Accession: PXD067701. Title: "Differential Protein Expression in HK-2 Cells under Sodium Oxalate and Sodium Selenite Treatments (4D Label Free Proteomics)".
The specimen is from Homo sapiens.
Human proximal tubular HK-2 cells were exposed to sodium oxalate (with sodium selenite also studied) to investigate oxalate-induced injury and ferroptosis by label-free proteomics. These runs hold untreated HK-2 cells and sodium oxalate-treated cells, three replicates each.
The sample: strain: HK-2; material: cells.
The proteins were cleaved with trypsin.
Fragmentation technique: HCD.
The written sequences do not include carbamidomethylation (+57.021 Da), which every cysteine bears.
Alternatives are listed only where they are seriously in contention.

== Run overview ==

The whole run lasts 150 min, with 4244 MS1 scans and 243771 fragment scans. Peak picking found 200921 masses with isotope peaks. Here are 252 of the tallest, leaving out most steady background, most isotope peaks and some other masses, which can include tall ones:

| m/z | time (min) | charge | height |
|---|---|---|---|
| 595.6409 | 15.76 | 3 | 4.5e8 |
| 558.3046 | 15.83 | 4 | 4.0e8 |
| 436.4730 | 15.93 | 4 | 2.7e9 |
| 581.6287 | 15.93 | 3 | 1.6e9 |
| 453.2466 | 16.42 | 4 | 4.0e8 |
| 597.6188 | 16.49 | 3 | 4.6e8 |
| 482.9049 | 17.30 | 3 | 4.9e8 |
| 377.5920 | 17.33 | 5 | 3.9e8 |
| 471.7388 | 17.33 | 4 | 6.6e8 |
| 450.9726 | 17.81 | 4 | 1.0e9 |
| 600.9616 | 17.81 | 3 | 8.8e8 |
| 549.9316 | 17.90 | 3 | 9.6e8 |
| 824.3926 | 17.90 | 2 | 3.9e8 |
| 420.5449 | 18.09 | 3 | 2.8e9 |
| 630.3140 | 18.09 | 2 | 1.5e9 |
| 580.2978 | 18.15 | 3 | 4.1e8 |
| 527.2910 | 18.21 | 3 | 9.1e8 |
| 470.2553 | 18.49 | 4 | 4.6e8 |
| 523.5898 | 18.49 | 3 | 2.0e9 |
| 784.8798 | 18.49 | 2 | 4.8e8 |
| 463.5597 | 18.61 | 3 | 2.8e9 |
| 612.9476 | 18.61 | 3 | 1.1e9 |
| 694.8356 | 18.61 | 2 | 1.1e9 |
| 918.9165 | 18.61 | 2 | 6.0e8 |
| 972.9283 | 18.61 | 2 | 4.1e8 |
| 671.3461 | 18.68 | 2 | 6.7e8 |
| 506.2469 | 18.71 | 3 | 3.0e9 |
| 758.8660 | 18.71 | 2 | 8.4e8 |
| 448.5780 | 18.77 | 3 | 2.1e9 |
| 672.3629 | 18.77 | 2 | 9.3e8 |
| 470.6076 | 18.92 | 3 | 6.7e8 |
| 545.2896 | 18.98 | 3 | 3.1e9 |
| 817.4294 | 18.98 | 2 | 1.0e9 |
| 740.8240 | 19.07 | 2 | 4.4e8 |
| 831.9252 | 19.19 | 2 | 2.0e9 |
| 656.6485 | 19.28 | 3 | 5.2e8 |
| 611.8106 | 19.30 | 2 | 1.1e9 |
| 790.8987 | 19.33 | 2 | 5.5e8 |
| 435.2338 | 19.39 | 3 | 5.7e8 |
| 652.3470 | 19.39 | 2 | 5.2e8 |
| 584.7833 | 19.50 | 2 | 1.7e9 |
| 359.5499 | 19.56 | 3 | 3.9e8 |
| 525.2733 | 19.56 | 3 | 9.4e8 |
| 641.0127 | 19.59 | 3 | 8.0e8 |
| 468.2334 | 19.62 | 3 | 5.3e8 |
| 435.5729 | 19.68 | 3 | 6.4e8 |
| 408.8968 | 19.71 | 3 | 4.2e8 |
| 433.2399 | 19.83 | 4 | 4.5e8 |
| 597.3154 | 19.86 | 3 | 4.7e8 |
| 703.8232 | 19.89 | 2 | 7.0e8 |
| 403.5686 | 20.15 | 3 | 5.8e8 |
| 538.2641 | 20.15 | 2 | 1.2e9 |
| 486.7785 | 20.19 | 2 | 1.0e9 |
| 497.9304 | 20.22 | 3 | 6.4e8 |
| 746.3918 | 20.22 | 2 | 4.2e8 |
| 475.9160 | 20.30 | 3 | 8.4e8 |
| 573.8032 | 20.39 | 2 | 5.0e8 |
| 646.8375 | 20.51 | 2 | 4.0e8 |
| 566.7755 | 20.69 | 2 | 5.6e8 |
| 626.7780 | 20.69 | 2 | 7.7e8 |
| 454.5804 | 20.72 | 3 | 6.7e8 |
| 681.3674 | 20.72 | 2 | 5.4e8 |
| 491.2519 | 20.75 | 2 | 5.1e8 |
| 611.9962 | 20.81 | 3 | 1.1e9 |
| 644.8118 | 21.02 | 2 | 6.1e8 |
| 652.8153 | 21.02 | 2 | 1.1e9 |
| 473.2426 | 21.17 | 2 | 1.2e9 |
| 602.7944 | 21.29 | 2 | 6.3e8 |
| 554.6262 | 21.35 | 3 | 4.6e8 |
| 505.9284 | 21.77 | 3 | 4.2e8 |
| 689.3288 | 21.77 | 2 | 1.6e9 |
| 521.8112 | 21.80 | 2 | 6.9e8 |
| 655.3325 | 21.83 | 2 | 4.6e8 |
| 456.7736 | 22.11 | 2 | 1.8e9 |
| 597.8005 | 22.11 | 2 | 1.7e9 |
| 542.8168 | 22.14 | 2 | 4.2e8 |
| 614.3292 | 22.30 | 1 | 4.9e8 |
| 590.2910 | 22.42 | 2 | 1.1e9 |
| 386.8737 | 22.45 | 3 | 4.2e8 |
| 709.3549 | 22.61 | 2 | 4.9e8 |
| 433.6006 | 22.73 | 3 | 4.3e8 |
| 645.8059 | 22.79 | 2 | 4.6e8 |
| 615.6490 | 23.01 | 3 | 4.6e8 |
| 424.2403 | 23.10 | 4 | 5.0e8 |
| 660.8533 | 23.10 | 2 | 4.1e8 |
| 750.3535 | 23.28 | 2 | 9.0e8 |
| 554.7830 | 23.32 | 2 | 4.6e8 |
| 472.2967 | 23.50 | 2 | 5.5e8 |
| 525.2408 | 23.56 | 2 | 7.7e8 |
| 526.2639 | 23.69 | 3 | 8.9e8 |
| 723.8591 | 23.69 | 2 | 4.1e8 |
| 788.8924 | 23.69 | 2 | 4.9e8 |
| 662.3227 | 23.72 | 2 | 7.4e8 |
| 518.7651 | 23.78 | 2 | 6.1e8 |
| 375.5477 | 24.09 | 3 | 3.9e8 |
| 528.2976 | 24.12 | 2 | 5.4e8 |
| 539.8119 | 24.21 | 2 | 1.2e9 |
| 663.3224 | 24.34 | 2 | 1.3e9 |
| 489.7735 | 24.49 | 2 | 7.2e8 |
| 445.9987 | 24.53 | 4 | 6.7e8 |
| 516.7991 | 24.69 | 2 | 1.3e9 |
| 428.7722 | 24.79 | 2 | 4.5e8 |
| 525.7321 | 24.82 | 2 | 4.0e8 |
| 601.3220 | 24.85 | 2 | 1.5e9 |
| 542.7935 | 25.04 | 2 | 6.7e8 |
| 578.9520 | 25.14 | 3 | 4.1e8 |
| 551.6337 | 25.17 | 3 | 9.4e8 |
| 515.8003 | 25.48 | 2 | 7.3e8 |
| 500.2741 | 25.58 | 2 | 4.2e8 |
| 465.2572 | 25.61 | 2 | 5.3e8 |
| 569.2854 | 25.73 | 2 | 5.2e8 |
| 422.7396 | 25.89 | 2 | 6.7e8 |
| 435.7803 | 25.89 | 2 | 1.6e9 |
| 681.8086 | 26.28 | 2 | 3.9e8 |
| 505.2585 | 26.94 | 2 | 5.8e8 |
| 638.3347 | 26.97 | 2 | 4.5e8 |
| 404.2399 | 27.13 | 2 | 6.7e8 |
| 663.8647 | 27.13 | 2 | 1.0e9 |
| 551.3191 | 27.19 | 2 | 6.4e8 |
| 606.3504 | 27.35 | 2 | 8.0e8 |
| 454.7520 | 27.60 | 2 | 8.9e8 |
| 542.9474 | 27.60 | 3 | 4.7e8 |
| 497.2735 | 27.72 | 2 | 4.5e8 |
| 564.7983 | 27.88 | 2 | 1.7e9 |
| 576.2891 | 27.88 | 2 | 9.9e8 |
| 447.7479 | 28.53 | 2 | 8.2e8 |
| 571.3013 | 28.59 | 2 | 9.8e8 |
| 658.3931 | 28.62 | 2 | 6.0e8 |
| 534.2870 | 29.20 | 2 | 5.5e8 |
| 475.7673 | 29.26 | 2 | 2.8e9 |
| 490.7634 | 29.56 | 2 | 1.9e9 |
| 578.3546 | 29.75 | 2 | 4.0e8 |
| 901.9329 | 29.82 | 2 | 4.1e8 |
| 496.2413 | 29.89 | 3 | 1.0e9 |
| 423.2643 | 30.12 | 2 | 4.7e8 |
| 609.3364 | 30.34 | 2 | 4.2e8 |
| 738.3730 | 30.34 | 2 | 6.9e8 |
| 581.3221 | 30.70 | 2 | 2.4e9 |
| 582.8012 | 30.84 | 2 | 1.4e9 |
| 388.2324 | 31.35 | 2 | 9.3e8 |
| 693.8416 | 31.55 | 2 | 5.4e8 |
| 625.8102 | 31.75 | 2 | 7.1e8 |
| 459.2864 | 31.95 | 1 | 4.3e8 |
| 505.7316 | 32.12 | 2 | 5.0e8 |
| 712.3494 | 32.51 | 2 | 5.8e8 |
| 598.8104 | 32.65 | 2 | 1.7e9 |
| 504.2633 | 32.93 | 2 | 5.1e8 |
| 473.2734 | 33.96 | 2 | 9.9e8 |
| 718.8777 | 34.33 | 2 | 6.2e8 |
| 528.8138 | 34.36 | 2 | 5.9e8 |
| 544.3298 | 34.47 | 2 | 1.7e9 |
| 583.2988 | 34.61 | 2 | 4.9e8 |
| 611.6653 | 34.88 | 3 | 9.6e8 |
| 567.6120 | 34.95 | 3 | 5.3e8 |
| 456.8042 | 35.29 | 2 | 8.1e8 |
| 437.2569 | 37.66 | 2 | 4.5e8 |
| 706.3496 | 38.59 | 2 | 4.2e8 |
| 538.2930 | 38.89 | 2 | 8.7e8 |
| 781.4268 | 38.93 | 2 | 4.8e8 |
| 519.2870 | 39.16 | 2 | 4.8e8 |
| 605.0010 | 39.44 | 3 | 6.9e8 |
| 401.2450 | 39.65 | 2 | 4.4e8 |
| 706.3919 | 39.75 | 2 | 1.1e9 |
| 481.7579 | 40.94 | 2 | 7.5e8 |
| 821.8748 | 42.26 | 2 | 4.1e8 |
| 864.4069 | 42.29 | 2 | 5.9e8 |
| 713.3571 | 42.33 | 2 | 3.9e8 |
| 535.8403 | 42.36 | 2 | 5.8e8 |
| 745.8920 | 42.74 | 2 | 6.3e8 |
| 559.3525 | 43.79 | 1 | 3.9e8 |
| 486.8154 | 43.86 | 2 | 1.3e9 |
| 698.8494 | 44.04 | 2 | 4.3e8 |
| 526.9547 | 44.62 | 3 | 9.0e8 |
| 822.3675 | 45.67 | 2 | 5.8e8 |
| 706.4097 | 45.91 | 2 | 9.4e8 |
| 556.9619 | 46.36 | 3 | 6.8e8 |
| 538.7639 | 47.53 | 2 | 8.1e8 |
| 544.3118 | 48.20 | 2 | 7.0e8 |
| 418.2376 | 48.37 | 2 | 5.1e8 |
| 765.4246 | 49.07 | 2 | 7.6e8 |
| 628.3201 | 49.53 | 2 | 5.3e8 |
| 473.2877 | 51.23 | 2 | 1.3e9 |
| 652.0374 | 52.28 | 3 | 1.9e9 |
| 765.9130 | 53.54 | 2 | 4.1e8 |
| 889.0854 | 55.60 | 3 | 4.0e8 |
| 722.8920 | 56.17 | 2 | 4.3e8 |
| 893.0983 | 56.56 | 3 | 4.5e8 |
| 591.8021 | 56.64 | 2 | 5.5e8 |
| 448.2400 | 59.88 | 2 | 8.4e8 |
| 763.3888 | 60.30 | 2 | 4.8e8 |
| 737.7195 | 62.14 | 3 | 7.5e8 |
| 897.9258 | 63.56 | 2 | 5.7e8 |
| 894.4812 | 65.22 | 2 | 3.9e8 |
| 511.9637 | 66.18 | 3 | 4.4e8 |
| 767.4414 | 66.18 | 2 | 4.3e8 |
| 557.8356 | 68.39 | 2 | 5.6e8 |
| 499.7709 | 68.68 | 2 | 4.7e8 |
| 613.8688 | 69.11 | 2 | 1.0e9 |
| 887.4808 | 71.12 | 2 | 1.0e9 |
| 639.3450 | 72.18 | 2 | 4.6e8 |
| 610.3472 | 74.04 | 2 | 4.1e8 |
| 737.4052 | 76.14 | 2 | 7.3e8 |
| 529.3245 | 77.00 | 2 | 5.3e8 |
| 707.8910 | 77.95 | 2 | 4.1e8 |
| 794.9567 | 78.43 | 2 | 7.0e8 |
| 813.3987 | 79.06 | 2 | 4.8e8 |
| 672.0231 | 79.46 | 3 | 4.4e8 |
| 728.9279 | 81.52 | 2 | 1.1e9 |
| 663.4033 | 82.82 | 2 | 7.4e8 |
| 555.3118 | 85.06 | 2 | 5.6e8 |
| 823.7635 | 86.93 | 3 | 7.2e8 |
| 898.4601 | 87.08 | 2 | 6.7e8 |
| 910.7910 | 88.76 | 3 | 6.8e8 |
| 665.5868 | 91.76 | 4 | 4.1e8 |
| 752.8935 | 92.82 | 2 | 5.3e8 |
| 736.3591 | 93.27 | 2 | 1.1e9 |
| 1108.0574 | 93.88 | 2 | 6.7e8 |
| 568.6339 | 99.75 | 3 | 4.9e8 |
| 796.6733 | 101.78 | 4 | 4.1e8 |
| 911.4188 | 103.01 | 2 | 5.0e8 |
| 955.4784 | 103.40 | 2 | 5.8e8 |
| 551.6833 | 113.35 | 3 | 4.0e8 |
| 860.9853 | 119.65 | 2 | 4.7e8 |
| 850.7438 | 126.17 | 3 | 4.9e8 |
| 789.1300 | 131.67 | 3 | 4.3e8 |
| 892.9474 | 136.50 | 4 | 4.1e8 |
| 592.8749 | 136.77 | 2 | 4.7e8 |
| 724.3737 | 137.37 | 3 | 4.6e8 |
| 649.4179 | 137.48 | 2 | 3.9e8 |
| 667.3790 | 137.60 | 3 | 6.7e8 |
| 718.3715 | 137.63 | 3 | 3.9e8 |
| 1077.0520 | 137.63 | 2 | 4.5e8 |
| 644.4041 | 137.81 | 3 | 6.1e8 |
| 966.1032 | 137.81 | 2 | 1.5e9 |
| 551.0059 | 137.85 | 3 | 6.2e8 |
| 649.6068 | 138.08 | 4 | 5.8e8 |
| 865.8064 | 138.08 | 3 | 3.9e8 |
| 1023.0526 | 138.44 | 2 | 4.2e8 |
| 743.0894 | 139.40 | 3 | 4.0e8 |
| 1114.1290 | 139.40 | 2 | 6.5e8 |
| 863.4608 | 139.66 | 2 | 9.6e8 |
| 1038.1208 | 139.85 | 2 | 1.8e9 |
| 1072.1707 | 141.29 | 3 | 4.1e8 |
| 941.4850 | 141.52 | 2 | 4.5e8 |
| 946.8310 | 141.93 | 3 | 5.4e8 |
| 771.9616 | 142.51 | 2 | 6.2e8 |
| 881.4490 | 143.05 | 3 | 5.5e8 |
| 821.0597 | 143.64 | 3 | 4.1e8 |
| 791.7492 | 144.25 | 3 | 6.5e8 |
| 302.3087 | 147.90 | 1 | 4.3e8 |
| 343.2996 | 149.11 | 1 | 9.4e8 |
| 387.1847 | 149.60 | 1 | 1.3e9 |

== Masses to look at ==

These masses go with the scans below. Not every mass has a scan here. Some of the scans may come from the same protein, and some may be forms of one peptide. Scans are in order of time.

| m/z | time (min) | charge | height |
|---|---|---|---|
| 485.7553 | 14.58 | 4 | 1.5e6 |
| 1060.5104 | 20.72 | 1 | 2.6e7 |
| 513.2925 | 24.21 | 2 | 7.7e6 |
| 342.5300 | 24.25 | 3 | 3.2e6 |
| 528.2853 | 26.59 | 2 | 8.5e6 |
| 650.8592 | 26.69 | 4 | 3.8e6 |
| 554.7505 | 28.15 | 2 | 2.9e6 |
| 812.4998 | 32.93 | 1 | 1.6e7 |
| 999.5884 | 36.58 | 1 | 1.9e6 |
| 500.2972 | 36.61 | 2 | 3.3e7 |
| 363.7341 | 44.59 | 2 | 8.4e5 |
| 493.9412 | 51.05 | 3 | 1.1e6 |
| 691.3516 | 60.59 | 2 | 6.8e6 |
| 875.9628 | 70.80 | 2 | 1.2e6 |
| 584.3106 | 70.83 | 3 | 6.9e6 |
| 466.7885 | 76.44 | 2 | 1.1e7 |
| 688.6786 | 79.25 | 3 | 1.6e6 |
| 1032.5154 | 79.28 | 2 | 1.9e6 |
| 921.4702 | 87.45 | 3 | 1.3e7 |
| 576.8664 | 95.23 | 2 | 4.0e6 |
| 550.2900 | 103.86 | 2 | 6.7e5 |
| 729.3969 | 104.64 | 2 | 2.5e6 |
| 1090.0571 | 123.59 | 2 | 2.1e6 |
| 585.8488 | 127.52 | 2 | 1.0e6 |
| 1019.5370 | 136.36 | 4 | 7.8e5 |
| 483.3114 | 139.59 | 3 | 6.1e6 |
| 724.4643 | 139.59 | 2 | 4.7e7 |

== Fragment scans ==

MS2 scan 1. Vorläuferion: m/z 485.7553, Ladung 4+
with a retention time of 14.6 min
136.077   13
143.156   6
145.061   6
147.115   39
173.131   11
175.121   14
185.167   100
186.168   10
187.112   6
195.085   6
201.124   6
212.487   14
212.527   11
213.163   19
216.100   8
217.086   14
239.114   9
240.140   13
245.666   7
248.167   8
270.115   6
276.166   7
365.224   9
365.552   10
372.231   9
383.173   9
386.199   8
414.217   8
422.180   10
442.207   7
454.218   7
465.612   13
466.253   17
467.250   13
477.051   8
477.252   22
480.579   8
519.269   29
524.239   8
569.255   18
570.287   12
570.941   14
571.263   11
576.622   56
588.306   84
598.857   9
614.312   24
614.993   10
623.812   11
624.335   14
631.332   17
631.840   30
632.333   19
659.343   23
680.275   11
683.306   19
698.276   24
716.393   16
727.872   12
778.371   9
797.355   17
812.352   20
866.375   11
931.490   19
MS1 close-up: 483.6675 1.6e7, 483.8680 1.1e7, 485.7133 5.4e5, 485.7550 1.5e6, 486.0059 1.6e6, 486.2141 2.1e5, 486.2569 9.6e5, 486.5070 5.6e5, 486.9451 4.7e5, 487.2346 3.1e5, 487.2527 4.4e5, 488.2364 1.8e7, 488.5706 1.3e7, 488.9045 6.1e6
Peptide call: VIGDTHASEVSQKPNTEK [99%]
From: Transport and Golgi organization protein 1 homolog (MIA3, Q5JRA6)
Marked peaks:
y1 147.115
a2 185.167
b2 213.163
int SQ 216.100
int DT 217.086
int TH 239.114
y7-NH3++ 414.217
y8++ 466.253
y14+++ 519.269
y5-H2O 570.287
y16+++ 576.622
y5 588.306
y17+++ 614.312
y12++ 659.343
y6 716.393
y13++ 727.872
y8 931.490

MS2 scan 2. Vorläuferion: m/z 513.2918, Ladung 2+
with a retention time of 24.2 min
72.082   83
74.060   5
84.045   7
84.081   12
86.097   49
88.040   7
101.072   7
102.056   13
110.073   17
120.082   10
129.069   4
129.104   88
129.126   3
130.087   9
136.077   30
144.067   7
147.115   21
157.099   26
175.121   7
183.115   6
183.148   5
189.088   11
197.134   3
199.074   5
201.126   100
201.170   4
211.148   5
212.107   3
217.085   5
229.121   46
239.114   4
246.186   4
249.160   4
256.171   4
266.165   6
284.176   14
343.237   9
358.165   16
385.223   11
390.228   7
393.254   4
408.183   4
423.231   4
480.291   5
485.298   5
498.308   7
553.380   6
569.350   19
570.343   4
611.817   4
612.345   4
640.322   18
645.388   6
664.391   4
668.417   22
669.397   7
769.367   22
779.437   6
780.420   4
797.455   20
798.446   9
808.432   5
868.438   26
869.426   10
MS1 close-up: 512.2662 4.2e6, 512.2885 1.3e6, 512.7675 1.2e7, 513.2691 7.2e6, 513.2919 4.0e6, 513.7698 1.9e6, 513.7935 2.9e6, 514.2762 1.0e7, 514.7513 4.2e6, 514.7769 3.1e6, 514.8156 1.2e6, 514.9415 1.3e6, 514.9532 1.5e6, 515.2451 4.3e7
Peptide call: DLEVALTHK [99%]
From: Transport and Golgi organization protein 1 homolog (MIA3, Q5JRA6)
Marked peaks:
imm. V 72.082
imm. T 74.060
imm. E-H2O 84.045
imm. K-NH3 84.081
imm. L/I 86.097
a1 88.040
imm. E 102.056
imm. H 110.073
y1-H2O 129.104
y1-NH3 130.087
y1 147.115
a2 201.126
b2 229.121
y2-H2O 266.165
y2 284.176
b3 358.165
y3 385.223
y7-H2O++ 390.228
y4 498.308
y5 569.350
y6 668.417
y7 797.455

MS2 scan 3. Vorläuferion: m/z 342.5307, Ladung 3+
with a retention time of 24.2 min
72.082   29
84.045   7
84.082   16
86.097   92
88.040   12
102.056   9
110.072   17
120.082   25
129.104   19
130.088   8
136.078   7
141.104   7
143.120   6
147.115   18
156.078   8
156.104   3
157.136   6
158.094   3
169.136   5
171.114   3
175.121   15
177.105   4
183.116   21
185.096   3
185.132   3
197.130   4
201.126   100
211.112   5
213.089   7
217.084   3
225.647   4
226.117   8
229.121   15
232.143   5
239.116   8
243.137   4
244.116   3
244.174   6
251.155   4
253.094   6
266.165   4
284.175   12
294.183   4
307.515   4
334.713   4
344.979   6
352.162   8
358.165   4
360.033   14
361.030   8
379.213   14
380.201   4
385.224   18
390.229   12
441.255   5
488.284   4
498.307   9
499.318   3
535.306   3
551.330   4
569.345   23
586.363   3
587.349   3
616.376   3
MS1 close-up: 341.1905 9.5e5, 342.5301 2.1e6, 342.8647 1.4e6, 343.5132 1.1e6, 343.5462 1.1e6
The same neutral mass as scan 2, in a different charge state and at about the same time. The peaks in common include scan 2's b2, b3, y1, y2, y3, y4 and y5.
Peptide call: DLEVALTHK [99%]
From: Transport and Golgi organization protein 1 homolog (MIA3, Q5JRA6)
Marked peaks:
imm. V 72.082
imm. E-H2O 84.045
imm. K-NH3 84.082
imm. L/I 86.097
a1 88.040
imm. E 102.056
imm. H 110.072
y1-H2O 129.104
y1-NH3 130.088
int VA-CO 143.120
y1 147.115
int AL-CO 157.136
int VA 171.114
int AL 185.132
a2 201.126
b2-H2O 211.112
b2 229.121
int TH 239.116
int LE 243.137
y2-H2O 266.165
y2 284.175
y6++ 334.713
b3 358.165
y3 385.224
y7-H2O++ 390.229
y4 498.307
y5 569.345

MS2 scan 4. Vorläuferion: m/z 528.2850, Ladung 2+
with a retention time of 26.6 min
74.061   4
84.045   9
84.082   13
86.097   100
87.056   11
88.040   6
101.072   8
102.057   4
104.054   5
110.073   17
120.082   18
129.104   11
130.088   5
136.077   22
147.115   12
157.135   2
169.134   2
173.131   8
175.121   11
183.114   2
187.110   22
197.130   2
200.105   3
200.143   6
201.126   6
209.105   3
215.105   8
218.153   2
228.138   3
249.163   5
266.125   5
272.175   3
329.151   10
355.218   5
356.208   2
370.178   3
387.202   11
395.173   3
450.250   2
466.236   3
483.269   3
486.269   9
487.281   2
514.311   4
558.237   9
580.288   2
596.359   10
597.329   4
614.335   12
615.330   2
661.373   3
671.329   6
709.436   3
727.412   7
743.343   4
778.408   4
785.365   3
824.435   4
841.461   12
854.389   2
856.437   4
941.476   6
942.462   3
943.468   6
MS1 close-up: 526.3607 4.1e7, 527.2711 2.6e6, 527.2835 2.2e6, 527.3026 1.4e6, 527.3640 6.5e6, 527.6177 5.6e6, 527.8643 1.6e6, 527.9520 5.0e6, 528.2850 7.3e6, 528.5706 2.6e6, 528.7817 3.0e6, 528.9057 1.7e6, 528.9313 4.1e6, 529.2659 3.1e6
Peptide call: DVNLQVPDR [99%]
From: Transport and Golgi organization protein 1 homolog (MIA3, Q5JRA6)
Marked peaks:
imm. Q-NH3 84.045
imm. L/I 86.097
imm. N 87.056
a1 88.040
imm. Q 101.072
int VP-CO 169.134
y1 175.121
a2 187.110
int VP 197.130
int NL-CO 200.143
b2 215.105
int NL 228.138
b3 329.151
y3-NH3 370.178
y3 387.202
y4 486.269
y5 614.335
y6 727.412
y7-NH3 824.435
y7 841.461

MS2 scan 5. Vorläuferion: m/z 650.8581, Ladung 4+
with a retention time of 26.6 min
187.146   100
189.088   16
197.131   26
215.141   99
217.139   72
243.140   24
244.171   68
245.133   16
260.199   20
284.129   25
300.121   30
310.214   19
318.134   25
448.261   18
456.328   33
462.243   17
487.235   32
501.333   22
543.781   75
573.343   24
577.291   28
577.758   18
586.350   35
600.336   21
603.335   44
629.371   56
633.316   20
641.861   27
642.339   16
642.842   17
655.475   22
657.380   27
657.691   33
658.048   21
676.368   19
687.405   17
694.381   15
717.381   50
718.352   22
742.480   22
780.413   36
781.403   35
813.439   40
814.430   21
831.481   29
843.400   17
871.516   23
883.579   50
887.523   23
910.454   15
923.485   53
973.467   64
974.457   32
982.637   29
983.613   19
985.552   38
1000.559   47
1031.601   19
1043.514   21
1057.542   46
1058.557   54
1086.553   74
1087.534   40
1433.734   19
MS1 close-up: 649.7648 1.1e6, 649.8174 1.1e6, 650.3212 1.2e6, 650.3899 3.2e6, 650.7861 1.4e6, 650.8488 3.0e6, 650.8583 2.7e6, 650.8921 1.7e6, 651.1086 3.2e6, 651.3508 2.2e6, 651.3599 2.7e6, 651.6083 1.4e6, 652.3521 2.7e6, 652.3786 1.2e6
Peptide call: MLQEEPVIVKPMPGKPNTQNPPR [60%]; else something unlisted [40%]
From: Transport and Golgi organization protein 1 homolog (MIA3, Q5JRA6), if the peptide is right
Marked peaks:
a2 217.139
b2 245.133
y8++ 462.243
y11++ 603.335
y18+++ 657.380
y6-H2O 694.381
y13++ 717.381
y14++ 781.403
y8 923.485
y18++ 985.552
y13 1433.734

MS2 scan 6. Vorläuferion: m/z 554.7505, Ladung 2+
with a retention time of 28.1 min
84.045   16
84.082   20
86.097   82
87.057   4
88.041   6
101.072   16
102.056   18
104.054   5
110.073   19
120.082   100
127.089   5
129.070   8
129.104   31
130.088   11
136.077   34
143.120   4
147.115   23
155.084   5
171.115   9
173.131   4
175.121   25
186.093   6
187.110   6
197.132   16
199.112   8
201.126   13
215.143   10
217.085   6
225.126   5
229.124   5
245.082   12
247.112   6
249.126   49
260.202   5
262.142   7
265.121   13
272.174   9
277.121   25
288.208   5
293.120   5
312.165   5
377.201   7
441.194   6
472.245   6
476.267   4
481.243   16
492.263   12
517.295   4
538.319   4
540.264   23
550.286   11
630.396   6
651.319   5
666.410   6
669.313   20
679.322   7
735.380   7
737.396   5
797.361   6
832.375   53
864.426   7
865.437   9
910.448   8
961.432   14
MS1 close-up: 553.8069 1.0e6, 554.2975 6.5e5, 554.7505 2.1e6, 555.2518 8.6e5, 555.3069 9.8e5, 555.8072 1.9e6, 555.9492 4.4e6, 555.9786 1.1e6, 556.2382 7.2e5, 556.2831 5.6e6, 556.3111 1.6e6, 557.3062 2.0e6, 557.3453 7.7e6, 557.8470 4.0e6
Peptide call: unassigned

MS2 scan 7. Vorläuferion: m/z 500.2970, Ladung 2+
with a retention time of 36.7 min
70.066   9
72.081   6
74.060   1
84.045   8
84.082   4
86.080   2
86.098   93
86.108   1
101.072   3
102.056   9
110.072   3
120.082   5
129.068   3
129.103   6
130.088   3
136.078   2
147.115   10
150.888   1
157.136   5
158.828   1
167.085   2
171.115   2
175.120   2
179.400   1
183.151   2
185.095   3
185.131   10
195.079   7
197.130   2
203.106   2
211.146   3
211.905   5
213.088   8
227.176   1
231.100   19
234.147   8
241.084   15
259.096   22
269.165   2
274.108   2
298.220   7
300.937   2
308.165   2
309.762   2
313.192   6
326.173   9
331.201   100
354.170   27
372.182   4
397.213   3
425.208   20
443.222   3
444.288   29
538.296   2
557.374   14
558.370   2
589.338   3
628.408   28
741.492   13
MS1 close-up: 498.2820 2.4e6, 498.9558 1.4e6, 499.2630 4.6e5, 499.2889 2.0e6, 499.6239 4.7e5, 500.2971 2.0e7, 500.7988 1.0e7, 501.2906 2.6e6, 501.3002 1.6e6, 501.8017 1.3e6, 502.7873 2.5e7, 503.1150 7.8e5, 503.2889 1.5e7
Peptide call: EEIAIIPSK [99%]
From: Small ribosomal subunit protein eS17 (RPS17, P08708)
Marked peaks:
imm. P 70.066
imm. E-H2O 84.045
imm. K-NH3 84.082
imm. L/I 86.098
a1 102.056
y1-H2O 129.103
y1-NH3 130.088
y1 147.115
int IA-CO 157.136
int PS-H2O 167.085
int IP-CO 183.151
int PS 185.095
int IA 185.131
int IP 211.146
a2 231.100
y2 234.147
b2-H2O 241.084
b2 259.096
y3-H2O 313.192
y3 331.201
b3-H2O 354.170
b3 372.182
b4-H2O 425.208
b4 443.222
y4 444.288
b5-H2O 538.296
y5 557.374
y6 628.408
y7 741.492

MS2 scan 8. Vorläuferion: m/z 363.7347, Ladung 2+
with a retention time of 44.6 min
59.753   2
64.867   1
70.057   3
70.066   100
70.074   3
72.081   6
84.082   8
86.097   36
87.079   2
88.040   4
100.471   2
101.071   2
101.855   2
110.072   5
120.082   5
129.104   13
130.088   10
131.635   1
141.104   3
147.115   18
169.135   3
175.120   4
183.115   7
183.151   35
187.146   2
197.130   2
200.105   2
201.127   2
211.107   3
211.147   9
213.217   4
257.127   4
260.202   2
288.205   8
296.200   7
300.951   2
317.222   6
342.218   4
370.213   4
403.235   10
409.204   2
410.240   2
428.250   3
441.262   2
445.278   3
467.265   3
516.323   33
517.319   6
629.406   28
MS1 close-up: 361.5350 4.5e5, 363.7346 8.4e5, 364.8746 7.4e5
Peptide call: PLAQGIK [99%]
From: Alpha-aminoadipic semialdehyde dehydrogenase (ALDH7A1, P49419)
Marked peaks:
imm. P 70.066
imm. K-NH3 84.082
imm. L/I 86.097
imm. Q 101.071
y1-H2O 129.104
y1-NH3 130.088
y1 147.115
a2 183.151
int AQ 200.105
b2 211.147
int AQG 257.127
y2 260.202
y3 317.222
int LAQG 370.213
b4 410.240
y4-NH3 428.250
y4 445.278
b5 467.265
y5 516.323
y6 629.406

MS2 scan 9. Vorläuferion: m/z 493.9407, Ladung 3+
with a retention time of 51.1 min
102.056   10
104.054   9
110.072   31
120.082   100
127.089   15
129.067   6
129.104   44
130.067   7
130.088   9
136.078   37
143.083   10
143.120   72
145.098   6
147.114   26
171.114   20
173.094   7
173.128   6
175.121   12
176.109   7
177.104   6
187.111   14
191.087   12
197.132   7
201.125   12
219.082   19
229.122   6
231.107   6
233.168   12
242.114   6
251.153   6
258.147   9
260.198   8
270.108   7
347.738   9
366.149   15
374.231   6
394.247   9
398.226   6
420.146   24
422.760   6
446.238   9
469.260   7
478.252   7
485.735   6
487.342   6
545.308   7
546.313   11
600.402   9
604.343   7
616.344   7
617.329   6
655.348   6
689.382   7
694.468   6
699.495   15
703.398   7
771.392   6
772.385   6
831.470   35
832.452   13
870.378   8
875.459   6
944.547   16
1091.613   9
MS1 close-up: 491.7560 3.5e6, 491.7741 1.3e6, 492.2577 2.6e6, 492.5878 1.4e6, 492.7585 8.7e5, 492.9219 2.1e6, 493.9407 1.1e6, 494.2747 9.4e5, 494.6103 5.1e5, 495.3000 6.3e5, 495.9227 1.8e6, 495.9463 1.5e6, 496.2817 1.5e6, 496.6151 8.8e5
Peptide call: AVSMFLGAVEEAKK [99%]
From: Alpha-aminoadipic semialdehyde dehydrogenase (ALDH7A1, P49419)
Marked peaks:
imm. E 102.056
imm. M 104.054
imm. F 120.082
y1-H2O 129.104
y1-NH3 130.088
a2 143.120
y1 147.114
b2 171.114
b3 258.147
int SMF 366.149
y10++ 546.313
y12++ 655.348
y6 703.398
y8 831.470
y9 944.547
y10 1091.613

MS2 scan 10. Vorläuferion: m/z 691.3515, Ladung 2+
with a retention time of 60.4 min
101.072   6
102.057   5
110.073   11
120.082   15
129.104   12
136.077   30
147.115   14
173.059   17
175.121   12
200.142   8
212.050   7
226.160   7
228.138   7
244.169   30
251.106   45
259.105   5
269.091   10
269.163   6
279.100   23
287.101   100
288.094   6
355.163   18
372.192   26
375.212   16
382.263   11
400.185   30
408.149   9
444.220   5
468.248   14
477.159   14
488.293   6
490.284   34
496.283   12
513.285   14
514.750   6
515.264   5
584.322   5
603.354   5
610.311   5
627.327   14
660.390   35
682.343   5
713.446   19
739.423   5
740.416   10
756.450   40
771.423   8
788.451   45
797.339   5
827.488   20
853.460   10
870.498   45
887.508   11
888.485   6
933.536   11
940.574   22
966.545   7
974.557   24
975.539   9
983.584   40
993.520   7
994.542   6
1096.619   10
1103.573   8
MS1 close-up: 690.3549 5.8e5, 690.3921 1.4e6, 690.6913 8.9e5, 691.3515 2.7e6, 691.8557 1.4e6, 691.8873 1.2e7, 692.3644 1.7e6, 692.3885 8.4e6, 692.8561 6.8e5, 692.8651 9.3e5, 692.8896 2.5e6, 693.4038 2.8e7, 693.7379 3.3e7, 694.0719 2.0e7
Peptide call: DYESVQGLPAFR [99%]
From: Lysosome membrane protein 2 (SCARB2, Q14108)
Marked peaks:
imm. Q 101.072
imm. E 102.057
imm. F 120.082
imm. Y 136.077
y1 175.121
a2 251.106
b2 279.100
int SVQG 372.192
b3 408.149
b4-H2O 477.159
y4 490.284
y5 603.354
y6 660.390
precursor-H2O++ 682.343
y7-NH3 771.423
y7 788.451
y8-NH3 870.498
y8 887.508
y9 974.557
y10 1103.573

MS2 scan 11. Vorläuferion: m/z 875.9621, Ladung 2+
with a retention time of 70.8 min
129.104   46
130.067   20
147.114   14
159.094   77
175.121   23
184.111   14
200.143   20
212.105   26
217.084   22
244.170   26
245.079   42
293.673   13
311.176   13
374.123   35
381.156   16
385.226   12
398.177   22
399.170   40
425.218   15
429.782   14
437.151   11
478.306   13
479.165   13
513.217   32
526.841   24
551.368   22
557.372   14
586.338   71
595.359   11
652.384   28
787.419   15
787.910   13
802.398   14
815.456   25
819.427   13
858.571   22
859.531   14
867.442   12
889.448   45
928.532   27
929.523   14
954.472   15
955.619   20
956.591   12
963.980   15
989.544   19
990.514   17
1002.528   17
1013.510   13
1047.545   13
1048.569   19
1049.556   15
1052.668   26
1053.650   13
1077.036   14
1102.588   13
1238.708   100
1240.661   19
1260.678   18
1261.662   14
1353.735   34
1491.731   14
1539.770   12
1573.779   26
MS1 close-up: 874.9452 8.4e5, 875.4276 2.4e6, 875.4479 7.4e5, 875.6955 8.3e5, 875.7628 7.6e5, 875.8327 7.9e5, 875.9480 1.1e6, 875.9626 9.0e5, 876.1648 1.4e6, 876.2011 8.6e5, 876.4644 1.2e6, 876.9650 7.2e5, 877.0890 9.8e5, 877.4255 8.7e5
Peptide call: NPWDPNVLYGPLHTK [99%]
From: Alpha-aminoadipic semialdehyde dehydrogenase (ALDH7A1, P49419)
Marked peaks:
y1-H2O 129.104
y1 147.114
imm. W 159.094
a2 184.111
b2 212.105
int PNV 311.176
b3-NH3 381.156
y3 385.226
b3 398.177
int PWD 399.170
b4 513.217
y5 595.359
y6 652.384
y7 815.456
precursor-NH3++ 867.442
y8 928.532
y11 1238.708
y12 1353.735

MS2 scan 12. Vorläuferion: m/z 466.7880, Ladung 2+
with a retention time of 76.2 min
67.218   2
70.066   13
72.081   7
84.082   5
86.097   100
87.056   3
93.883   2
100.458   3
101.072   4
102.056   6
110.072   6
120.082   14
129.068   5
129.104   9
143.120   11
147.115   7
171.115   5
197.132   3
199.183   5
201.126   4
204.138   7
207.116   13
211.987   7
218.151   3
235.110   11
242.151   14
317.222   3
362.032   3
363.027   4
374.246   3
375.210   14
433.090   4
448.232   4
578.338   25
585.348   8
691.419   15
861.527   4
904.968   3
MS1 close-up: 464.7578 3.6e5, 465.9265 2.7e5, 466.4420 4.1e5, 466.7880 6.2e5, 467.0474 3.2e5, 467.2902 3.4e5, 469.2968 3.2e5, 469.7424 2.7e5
Peptide call: AGLLGFGLGK [99%]
From: OCIA domain-containing protein 2 (OCIAD2, Q56VL3)
Marked peaks:
imm. K-NH3 84.082
imm. L/I 86.097
a2 101.072
imm. F 120.082
b2 129.068
y1-H2O 129.104
int GL-CO 143.120
y1 147.115
int GL 171.115
y2 204.138
b3 242.151
y3 317.222
y4 374.246
int LGFG 375.210
y6 578.338
y7 691.419
y9 861.527

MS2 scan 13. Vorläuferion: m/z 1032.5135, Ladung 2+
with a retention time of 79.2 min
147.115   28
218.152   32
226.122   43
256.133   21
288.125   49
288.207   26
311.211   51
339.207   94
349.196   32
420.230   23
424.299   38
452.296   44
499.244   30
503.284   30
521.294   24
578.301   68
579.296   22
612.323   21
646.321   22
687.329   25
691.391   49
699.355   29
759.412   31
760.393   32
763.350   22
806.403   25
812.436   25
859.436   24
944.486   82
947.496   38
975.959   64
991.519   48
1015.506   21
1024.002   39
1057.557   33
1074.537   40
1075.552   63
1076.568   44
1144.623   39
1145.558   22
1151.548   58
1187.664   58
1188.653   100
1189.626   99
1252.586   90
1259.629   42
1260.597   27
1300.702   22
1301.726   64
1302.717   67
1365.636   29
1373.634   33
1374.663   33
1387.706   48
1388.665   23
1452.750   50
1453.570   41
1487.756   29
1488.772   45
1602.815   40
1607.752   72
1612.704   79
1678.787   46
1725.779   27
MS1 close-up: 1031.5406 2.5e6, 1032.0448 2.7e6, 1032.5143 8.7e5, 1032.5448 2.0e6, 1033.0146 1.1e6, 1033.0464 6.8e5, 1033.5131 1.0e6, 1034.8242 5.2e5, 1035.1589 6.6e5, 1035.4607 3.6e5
Peptide call: LPGAICSLTCGGADIGTAMAK [99%]
From: Alpha-aminoadipic semialdehyde dehydrogenase (ALDH7A1, P49419)
Marked peaks:
y1 147.115
y2 218.152
int PGA 226.122
a4 311.211
b4 339.207
y3 349.196
y4 420.230
a5 424.299
b5 452.296
y6 578.301
b6 612.323
y7 691.391
b7 699.355
y8 806.403
b8 812.436
y9-H2O 859.436
y20++ 975.959
precursor-NH3++ 1024.002
y12 1151.548
y13 1252.586
y14 1365.636
b14 1373.634
y16 1612.704
y17 1725.779

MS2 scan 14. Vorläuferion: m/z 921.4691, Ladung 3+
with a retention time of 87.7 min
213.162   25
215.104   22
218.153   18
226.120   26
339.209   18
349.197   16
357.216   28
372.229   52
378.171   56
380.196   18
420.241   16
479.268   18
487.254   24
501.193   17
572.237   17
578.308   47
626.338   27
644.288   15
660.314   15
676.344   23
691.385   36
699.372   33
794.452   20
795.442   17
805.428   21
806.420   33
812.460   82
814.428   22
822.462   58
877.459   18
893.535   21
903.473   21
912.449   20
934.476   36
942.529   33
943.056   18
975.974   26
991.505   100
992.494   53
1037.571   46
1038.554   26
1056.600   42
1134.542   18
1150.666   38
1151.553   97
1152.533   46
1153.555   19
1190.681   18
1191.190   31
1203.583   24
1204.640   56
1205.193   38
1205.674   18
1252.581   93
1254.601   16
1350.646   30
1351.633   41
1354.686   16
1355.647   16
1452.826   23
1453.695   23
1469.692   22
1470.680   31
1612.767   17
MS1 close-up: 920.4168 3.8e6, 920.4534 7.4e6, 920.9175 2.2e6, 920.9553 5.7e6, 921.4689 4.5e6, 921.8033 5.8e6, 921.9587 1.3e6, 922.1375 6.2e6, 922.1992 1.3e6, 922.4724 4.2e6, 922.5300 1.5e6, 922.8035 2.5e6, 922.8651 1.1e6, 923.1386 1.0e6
Compared with scan 13, this peptide measures about 698.37 Da heavier. Recurring here: that scan's y3, y4, y6, y7, y8, y12, y13 and y20++. Shifted by that mass: scan 13's b4 to 1037.571 (b10 here), b5 to 1150.666 (b11 here).
Peptide call: VLEDNKLPGAICSLTCGGADIGTAMAK [99%]
From: Alpha-aminoadipic semialdehyde dehydrogenase (ALDH7A1, P49419)
Marked peaks:
b2 213.162
y2 218.153
int PGA 226.120
int LPGA 339.209
y3 349.197
y4 420.241
y11-H2O++ 487.254
y6 578.308
y7 691.385
b6 699.372
b7-H2O 794.452
b7-NH3 795.442
y8 806.420
b7 812.460
y9 877.459
y10 934.476
y20++ 975.974
y11 991.505
b10 1037.571
b11 1150.666
y12 1151.553
y23++ 1153.555
y13 1252.581

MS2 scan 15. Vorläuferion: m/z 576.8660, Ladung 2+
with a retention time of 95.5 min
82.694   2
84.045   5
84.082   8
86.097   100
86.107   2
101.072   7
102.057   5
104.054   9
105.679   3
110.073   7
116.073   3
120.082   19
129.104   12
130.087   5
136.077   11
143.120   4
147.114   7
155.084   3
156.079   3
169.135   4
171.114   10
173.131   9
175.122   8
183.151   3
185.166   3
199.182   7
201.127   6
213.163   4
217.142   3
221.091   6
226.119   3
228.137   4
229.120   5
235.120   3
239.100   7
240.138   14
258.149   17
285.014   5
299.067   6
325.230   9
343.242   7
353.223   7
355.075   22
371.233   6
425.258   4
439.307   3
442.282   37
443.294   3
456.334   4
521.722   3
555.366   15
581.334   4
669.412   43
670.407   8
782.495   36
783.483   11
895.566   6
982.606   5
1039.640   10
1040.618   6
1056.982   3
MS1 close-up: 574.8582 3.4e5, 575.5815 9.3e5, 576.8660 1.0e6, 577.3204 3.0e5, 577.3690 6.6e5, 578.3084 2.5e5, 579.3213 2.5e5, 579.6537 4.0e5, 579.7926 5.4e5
Peptide call: LGSLLNLPGIR [99%]
From: Vesicle transport protein GOT1B (GOLT1B, Q9Y3E0)
Marked peaks:
imm. L/I 86.097
a2 143.120
int PG 155.084
b2 171.114
int SL-CO 173.131
y1 175.122
int SL 201.127
int LN 228.137
b3-H2O 240.138
b3 258.149
b4-H2O 353.223
b4 371.233
y4-NH3 425.258
y4 442.282
y5 555.366
b6-NH3 581.334
y6 669.412
y7 782.495
y9 982.606
y10 1039.640

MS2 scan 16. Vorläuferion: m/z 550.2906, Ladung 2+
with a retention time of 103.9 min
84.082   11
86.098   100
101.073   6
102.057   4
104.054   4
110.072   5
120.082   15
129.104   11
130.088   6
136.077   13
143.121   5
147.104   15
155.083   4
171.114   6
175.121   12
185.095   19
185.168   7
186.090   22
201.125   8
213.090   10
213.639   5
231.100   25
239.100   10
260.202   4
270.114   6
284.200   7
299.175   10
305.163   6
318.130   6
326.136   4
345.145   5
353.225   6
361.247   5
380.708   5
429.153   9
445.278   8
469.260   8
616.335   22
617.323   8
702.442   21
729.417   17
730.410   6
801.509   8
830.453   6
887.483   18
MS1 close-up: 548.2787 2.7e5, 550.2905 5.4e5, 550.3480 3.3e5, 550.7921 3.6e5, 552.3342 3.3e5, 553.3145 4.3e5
Peptide call: DPGTIFFFR [99%]
From: Required for meiotic nuclear division protein 1 homolog (RMND1, Q9NWS8)
Marked peaks:
imm. L/I 86.098
imm. F 120.082
int PG 155.083
y1 175.121
a2 185.095
b2 213.090
b3 270.114
y2-NH3 305.163
y3 469.260
y4 616.335
y5 729.417
y7 887.483

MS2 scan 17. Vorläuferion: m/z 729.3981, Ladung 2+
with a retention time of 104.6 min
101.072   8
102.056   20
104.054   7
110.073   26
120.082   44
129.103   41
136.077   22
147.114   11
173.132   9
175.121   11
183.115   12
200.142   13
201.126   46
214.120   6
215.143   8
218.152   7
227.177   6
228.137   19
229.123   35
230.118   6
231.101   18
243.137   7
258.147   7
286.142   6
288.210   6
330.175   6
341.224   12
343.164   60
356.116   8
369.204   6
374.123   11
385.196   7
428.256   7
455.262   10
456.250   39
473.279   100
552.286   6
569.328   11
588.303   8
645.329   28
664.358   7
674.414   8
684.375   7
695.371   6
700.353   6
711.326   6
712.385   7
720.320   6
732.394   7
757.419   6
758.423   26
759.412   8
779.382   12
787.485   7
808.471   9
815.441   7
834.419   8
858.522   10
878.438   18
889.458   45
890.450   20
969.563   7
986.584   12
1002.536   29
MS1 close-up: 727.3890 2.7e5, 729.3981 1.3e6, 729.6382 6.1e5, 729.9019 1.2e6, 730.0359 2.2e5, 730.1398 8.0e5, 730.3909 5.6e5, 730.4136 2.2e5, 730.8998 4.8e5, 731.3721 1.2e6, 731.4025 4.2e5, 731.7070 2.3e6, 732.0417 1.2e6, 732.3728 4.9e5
Peptide call: DINLLMLGDPGTAK [99%]
From: DNA replication licensing factor MCM5 (MCM5, P33992)
Marked peaks:
imm. M 104.054
y1-H2O 129.103
y1 147.114
y2-H2O 200.142
a2 201.126
y2 218.152
int LL 227.177
int IN 228.137
b2 229.123
int GTA 230.118
int LGD 286.142
int INL 341.224
b3 343.164
a4 428.256
y5-H2O 455.262
b4 456.250
y5 473.279
b5 569.328
y6 588.303
y7 645.329
y8 758.423
y9 889.458
y10 1002.536

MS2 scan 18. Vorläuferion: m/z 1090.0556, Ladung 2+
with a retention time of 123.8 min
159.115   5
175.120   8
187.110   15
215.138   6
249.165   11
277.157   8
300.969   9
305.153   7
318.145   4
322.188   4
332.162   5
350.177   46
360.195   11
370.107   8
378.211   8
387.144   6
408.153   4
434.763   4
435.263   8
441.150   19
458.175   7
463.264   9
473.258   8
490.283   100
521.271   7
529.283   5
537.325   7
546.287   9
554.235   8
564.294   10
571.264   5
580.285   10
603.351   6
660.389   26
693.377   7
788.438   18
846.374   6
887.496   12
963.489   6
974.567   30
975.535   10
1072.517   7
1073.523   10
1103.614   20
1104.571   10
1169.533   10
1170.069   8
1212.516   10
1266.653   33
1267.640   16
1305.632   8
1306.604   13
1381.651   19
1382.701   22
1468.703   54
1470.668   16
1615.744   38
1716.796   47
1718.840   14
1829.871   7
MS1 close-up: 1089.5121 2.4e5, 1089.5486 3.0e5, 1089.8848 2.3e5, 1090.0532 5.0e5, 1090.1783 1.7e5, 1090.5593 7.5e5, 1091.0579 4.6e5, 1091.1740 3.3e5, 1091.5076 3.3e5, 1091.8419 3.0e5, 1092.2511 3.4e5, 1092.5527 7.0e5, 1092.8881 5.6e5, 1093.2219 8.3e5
Compared with scan 10, this peptide measures about 797.41 Da heavier. The peaks in common include that scan's y1, y4, y5, y6, y7 and y8.
Peptide call: SVYITFSDYESVQGLPAFR [99%]
From: Lysosome membrane protein 2 (SCARB2, Q14108)
Marked peaks:
a2 159.115
y1 175.120
b2 187.110
int IT 215.138
y2 322.188
b3-H2O 332.162
b3 350.177
a4 435.263
b4 463.264
y4-NH3 473.258
y4 490.283
b5-H2O 546.287
b5 564.294
y5 603.351
y6 660.389
y7 788.438
y8 887.496
y11 1266.653
y12 1381.651
y13 1468.703
y14 1615.744
y15 1716.796
y16 1829.871

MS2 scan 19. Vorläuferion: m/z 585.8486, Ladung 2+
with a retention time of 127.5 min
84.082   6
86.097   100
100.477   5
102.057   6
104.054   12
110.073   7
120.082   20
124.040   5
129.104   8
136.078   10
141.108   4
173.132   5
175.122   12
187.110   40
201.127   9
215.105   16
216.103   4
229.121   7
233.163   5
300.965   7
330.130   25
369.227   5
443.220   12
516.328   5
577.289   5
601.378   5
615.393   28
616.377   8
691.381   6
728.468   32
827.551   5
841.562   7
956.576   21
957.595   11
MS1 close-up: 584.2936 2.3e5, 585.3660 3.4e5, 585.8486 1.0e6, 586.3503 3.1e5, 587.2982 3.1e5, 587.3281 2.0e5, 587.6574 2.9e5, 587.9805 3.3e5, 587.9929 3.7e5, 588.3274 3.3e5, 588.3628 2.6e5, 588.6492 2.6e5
Peptide call: DVDLIVEVLR [99%]
From: La-related protein 4B (LARP4B, Q92615)
Marked peaks:
imm. L/I 86.097
imm. E 102.057
y1 175.122
a2 187.110
int DL-CO 201.127
b2 215.105
int DL 229.121
b3 330.130
b4 443.220
y4 516.328
y5 615.393
y6 728.468
y7 841.562
y8 956.576

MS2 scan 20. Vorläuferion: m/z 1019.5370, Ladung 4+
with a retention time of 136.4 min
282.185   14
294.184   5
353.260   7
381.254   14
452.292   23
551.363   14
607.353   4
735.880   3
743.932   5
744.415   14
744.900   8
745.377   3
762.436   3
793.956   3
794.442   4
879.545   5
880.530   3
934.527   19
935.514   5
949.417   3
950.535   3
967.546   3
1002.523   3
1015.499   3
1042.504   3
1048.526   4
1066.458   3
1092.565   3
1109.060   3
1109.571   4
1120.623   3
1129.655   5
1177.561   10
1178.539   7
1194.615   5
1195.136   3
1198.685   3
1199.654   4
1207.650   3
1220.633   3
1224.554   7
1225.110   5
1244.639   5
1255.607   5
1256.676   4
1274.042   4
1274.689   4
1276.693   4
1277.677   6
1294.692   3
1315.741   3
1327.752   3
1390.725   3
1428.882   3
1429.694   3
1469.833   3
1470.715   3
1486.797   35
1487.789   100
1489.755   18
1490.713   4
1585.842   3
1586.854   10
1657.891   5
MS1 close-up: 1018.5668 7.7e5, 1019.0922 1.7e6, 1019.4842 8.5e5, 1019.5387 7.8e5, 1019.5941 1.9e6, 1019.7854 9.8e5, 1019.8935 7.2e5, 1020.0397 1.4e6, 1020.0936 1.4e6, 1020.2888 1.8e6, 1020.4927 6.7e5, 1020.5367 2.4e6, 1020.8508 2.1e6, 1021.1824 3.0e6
Peptide call: VM[Oxidation]DRPGNYVEPTIVTGLGHDASIAHTETFAPILYVFK [85%]; else something unlisted [15%]
From: Alpha-aminoadipic semialdehyde dehydrogenase (ALDH7A1, P49419)
Marked peaks:
y2 294.184
y7 879.545
b8 949.417
b29+++ 1042.504
y20++ 1109.060
y20++ 13C 1109.571
y10 1198.685
y23++ 1244.639
b24++ 1255.607
y11 1327.752
b13-H2O 1470.715

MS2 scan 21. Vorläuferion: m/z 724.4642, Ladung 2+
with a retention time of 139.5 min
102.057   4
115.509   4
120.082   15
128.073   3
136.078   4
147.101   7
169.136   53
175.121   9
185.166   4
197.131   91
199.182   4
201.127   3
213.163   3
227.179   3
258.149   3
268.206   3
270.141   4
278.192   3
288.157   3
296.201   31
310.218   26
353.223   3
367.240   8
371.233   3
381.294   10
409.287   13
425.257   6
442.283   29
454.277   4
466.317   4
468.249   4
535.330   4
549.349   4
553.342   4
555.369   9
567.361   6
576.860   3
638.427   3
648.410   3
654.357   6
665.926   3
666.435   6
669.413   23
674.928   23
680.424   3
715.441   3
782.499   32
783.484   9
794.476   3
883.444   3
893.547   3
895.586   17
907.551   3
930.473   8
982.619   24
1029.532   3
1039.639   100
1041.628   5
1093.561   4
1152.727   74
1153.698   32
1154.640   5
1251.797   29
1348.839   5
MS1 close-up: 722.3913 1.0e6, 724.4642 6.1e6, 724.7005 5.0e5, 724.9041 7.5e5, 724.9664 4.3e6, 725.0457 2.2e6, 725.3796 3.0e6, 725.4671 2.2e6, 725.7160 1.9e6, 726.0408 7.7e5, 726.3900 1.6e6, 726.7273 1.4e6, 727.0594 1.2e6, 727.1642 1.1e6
Relative to scan 15, the neutral mass is about 295.20 Da heavier. Shared peaks include that scan's y1, y4, y5, y6, y7, y9 and y10. Moved by the same mass: scan 15's b3 to 553.342 (b6 here).
Peptide call: VPVLGSLLNLPGIR [99%]
From: Vesicle transport protein GOT1B (GOLT1B, Q9Y3E0)
Marked peaks:
a2 169.136
y1 175.121
int VL-CO 185.166
b2 197.131
int LL-CO 199.182
int SL 201.127
int VL 213.163
int LL 227.179
int LGS 258.149
a3 268.206
b3-H2O 278.192
b3 296.201
int PVL 310.218
int PVLG 367.240
int LGSL 371.233
b4 409.287
y4-NH3 425.257
y4 442.283
b6-H2O 535.330
b6 553.342
y5 555.369
int PVLGSL 567.361
b7-H2O 648.410
y13-H2O++ 665.926
y6 669.413
y13++ 674.928
y7 782.499
y8 895.586
y9 982.619
y10 1039.639
y11 1152.727
y12 1251.797
y13 1348.839

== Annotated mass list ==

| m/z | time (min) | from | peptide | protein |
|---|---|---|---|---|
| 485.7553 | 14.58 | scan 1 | VIGDTHASEVSQKPNTEK | MIA3 |
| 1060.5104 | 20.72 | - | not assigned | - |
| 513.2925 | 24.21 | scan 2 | DLEVALTHK | MIA3 |
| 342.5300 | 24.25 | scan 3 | DLEVALTHK | MIA3 |
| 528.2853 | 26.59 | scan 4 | DVNLQVPDR | MIA3 |
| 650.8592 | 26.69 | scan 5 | MLQEEPVIVKPMPGKPNTQNPPR (uncertain) | MIA3, if the peptide is right |
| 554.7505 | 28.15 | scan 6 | not assigned | - |
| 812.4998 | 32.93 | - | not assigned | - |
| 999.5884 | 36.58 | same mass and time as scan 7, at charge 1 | EEIAIIPSK | RPS17 |
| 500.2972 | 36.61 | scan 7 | EEIAIIPSK | RPS17 |
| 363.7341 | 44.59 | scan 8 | PLAQGIK | ALDH7A1 |
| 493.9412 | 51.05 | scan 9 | AVSMFLGAVEEAKK | ALDH7A1 |
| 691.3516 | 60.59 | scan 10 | DYESVQGLPAFR | SCARB2 |
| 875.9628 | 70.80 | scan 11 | NPWDPNVLYGPLHTK | ALDH7A1 |
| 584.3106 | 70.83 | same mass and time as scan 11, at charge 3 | NPWDPNVLYGPLHTK | ALDH7A1 |
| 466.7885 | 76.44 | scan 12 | AGLLGFGLGK | OCIAD2 |
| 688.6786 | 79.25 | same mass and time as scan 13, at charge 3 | LPGAICSLTCGGADIGTAMAK | ALDH7A1 |
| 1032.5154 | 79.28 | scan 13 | LPGAICSLTCGGADIGTAMAK | ALDH7A1 |
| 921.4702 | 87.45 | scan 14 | VLEDNKLPGAICSLTCGGADIGTAMAK | ALDH7A1 |
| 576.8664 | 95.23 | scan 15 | LGSLLNLPGIR | GOLT1B |
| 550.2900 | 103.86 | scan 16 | DPGTIFFFR | RMND1 |
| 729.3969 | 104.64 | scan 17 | DINLLMLGDPGTAK | MCM5 |
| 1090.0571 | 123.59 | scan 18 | SVYITFSDYESVQGLPAFR | SCARB2 |
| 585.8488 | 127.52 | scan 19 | DVDLIVEVLR | LARP4B |
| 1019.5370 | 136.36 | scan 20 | VM[Oxidation]DRPGNYVEPTIVTGLGHDASIAHTETFAPILYVFK | ALDH7A1 |
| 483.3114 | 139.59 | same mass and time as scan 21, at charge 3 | VPVLGSLLNLPGIR | GOLT1B |
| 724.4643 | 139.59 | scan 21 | VPVLGSLLNLPGIR | GOLT1B |

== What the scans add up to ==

- Scans 1, 2, 3 and 4: 3 peptides of Transport and Golgi organization protein 1 homolog (MIA3, Q5JRA6). These scans cover residues 755-763, 1089-1106 and 1390-1398 of its 1907 residues. Scan 5 may belong here too.
- Scans 8, 9, 11, 13, 14 and 20: 6 peptides of Alpha-aminoadipic semialdehyde dehydrogenase (ALDH7A1, P49419). These scans cover residues 237-263, 361-375, 377-390, 401-437 and 531-537 of its 539 residues.
- Scans 10 and 18: 2 peptides of Lysosome membrane protein 2 (SCARB2, Q14108). These scans cover residues 276-294 of its 478 residues.
- Scans 15 and 21: 2 peptides of Vesicle transport protein GOT1B (GOLT1B, Q9Y3E0). These scans cover residues 112-125 of its 138 residues.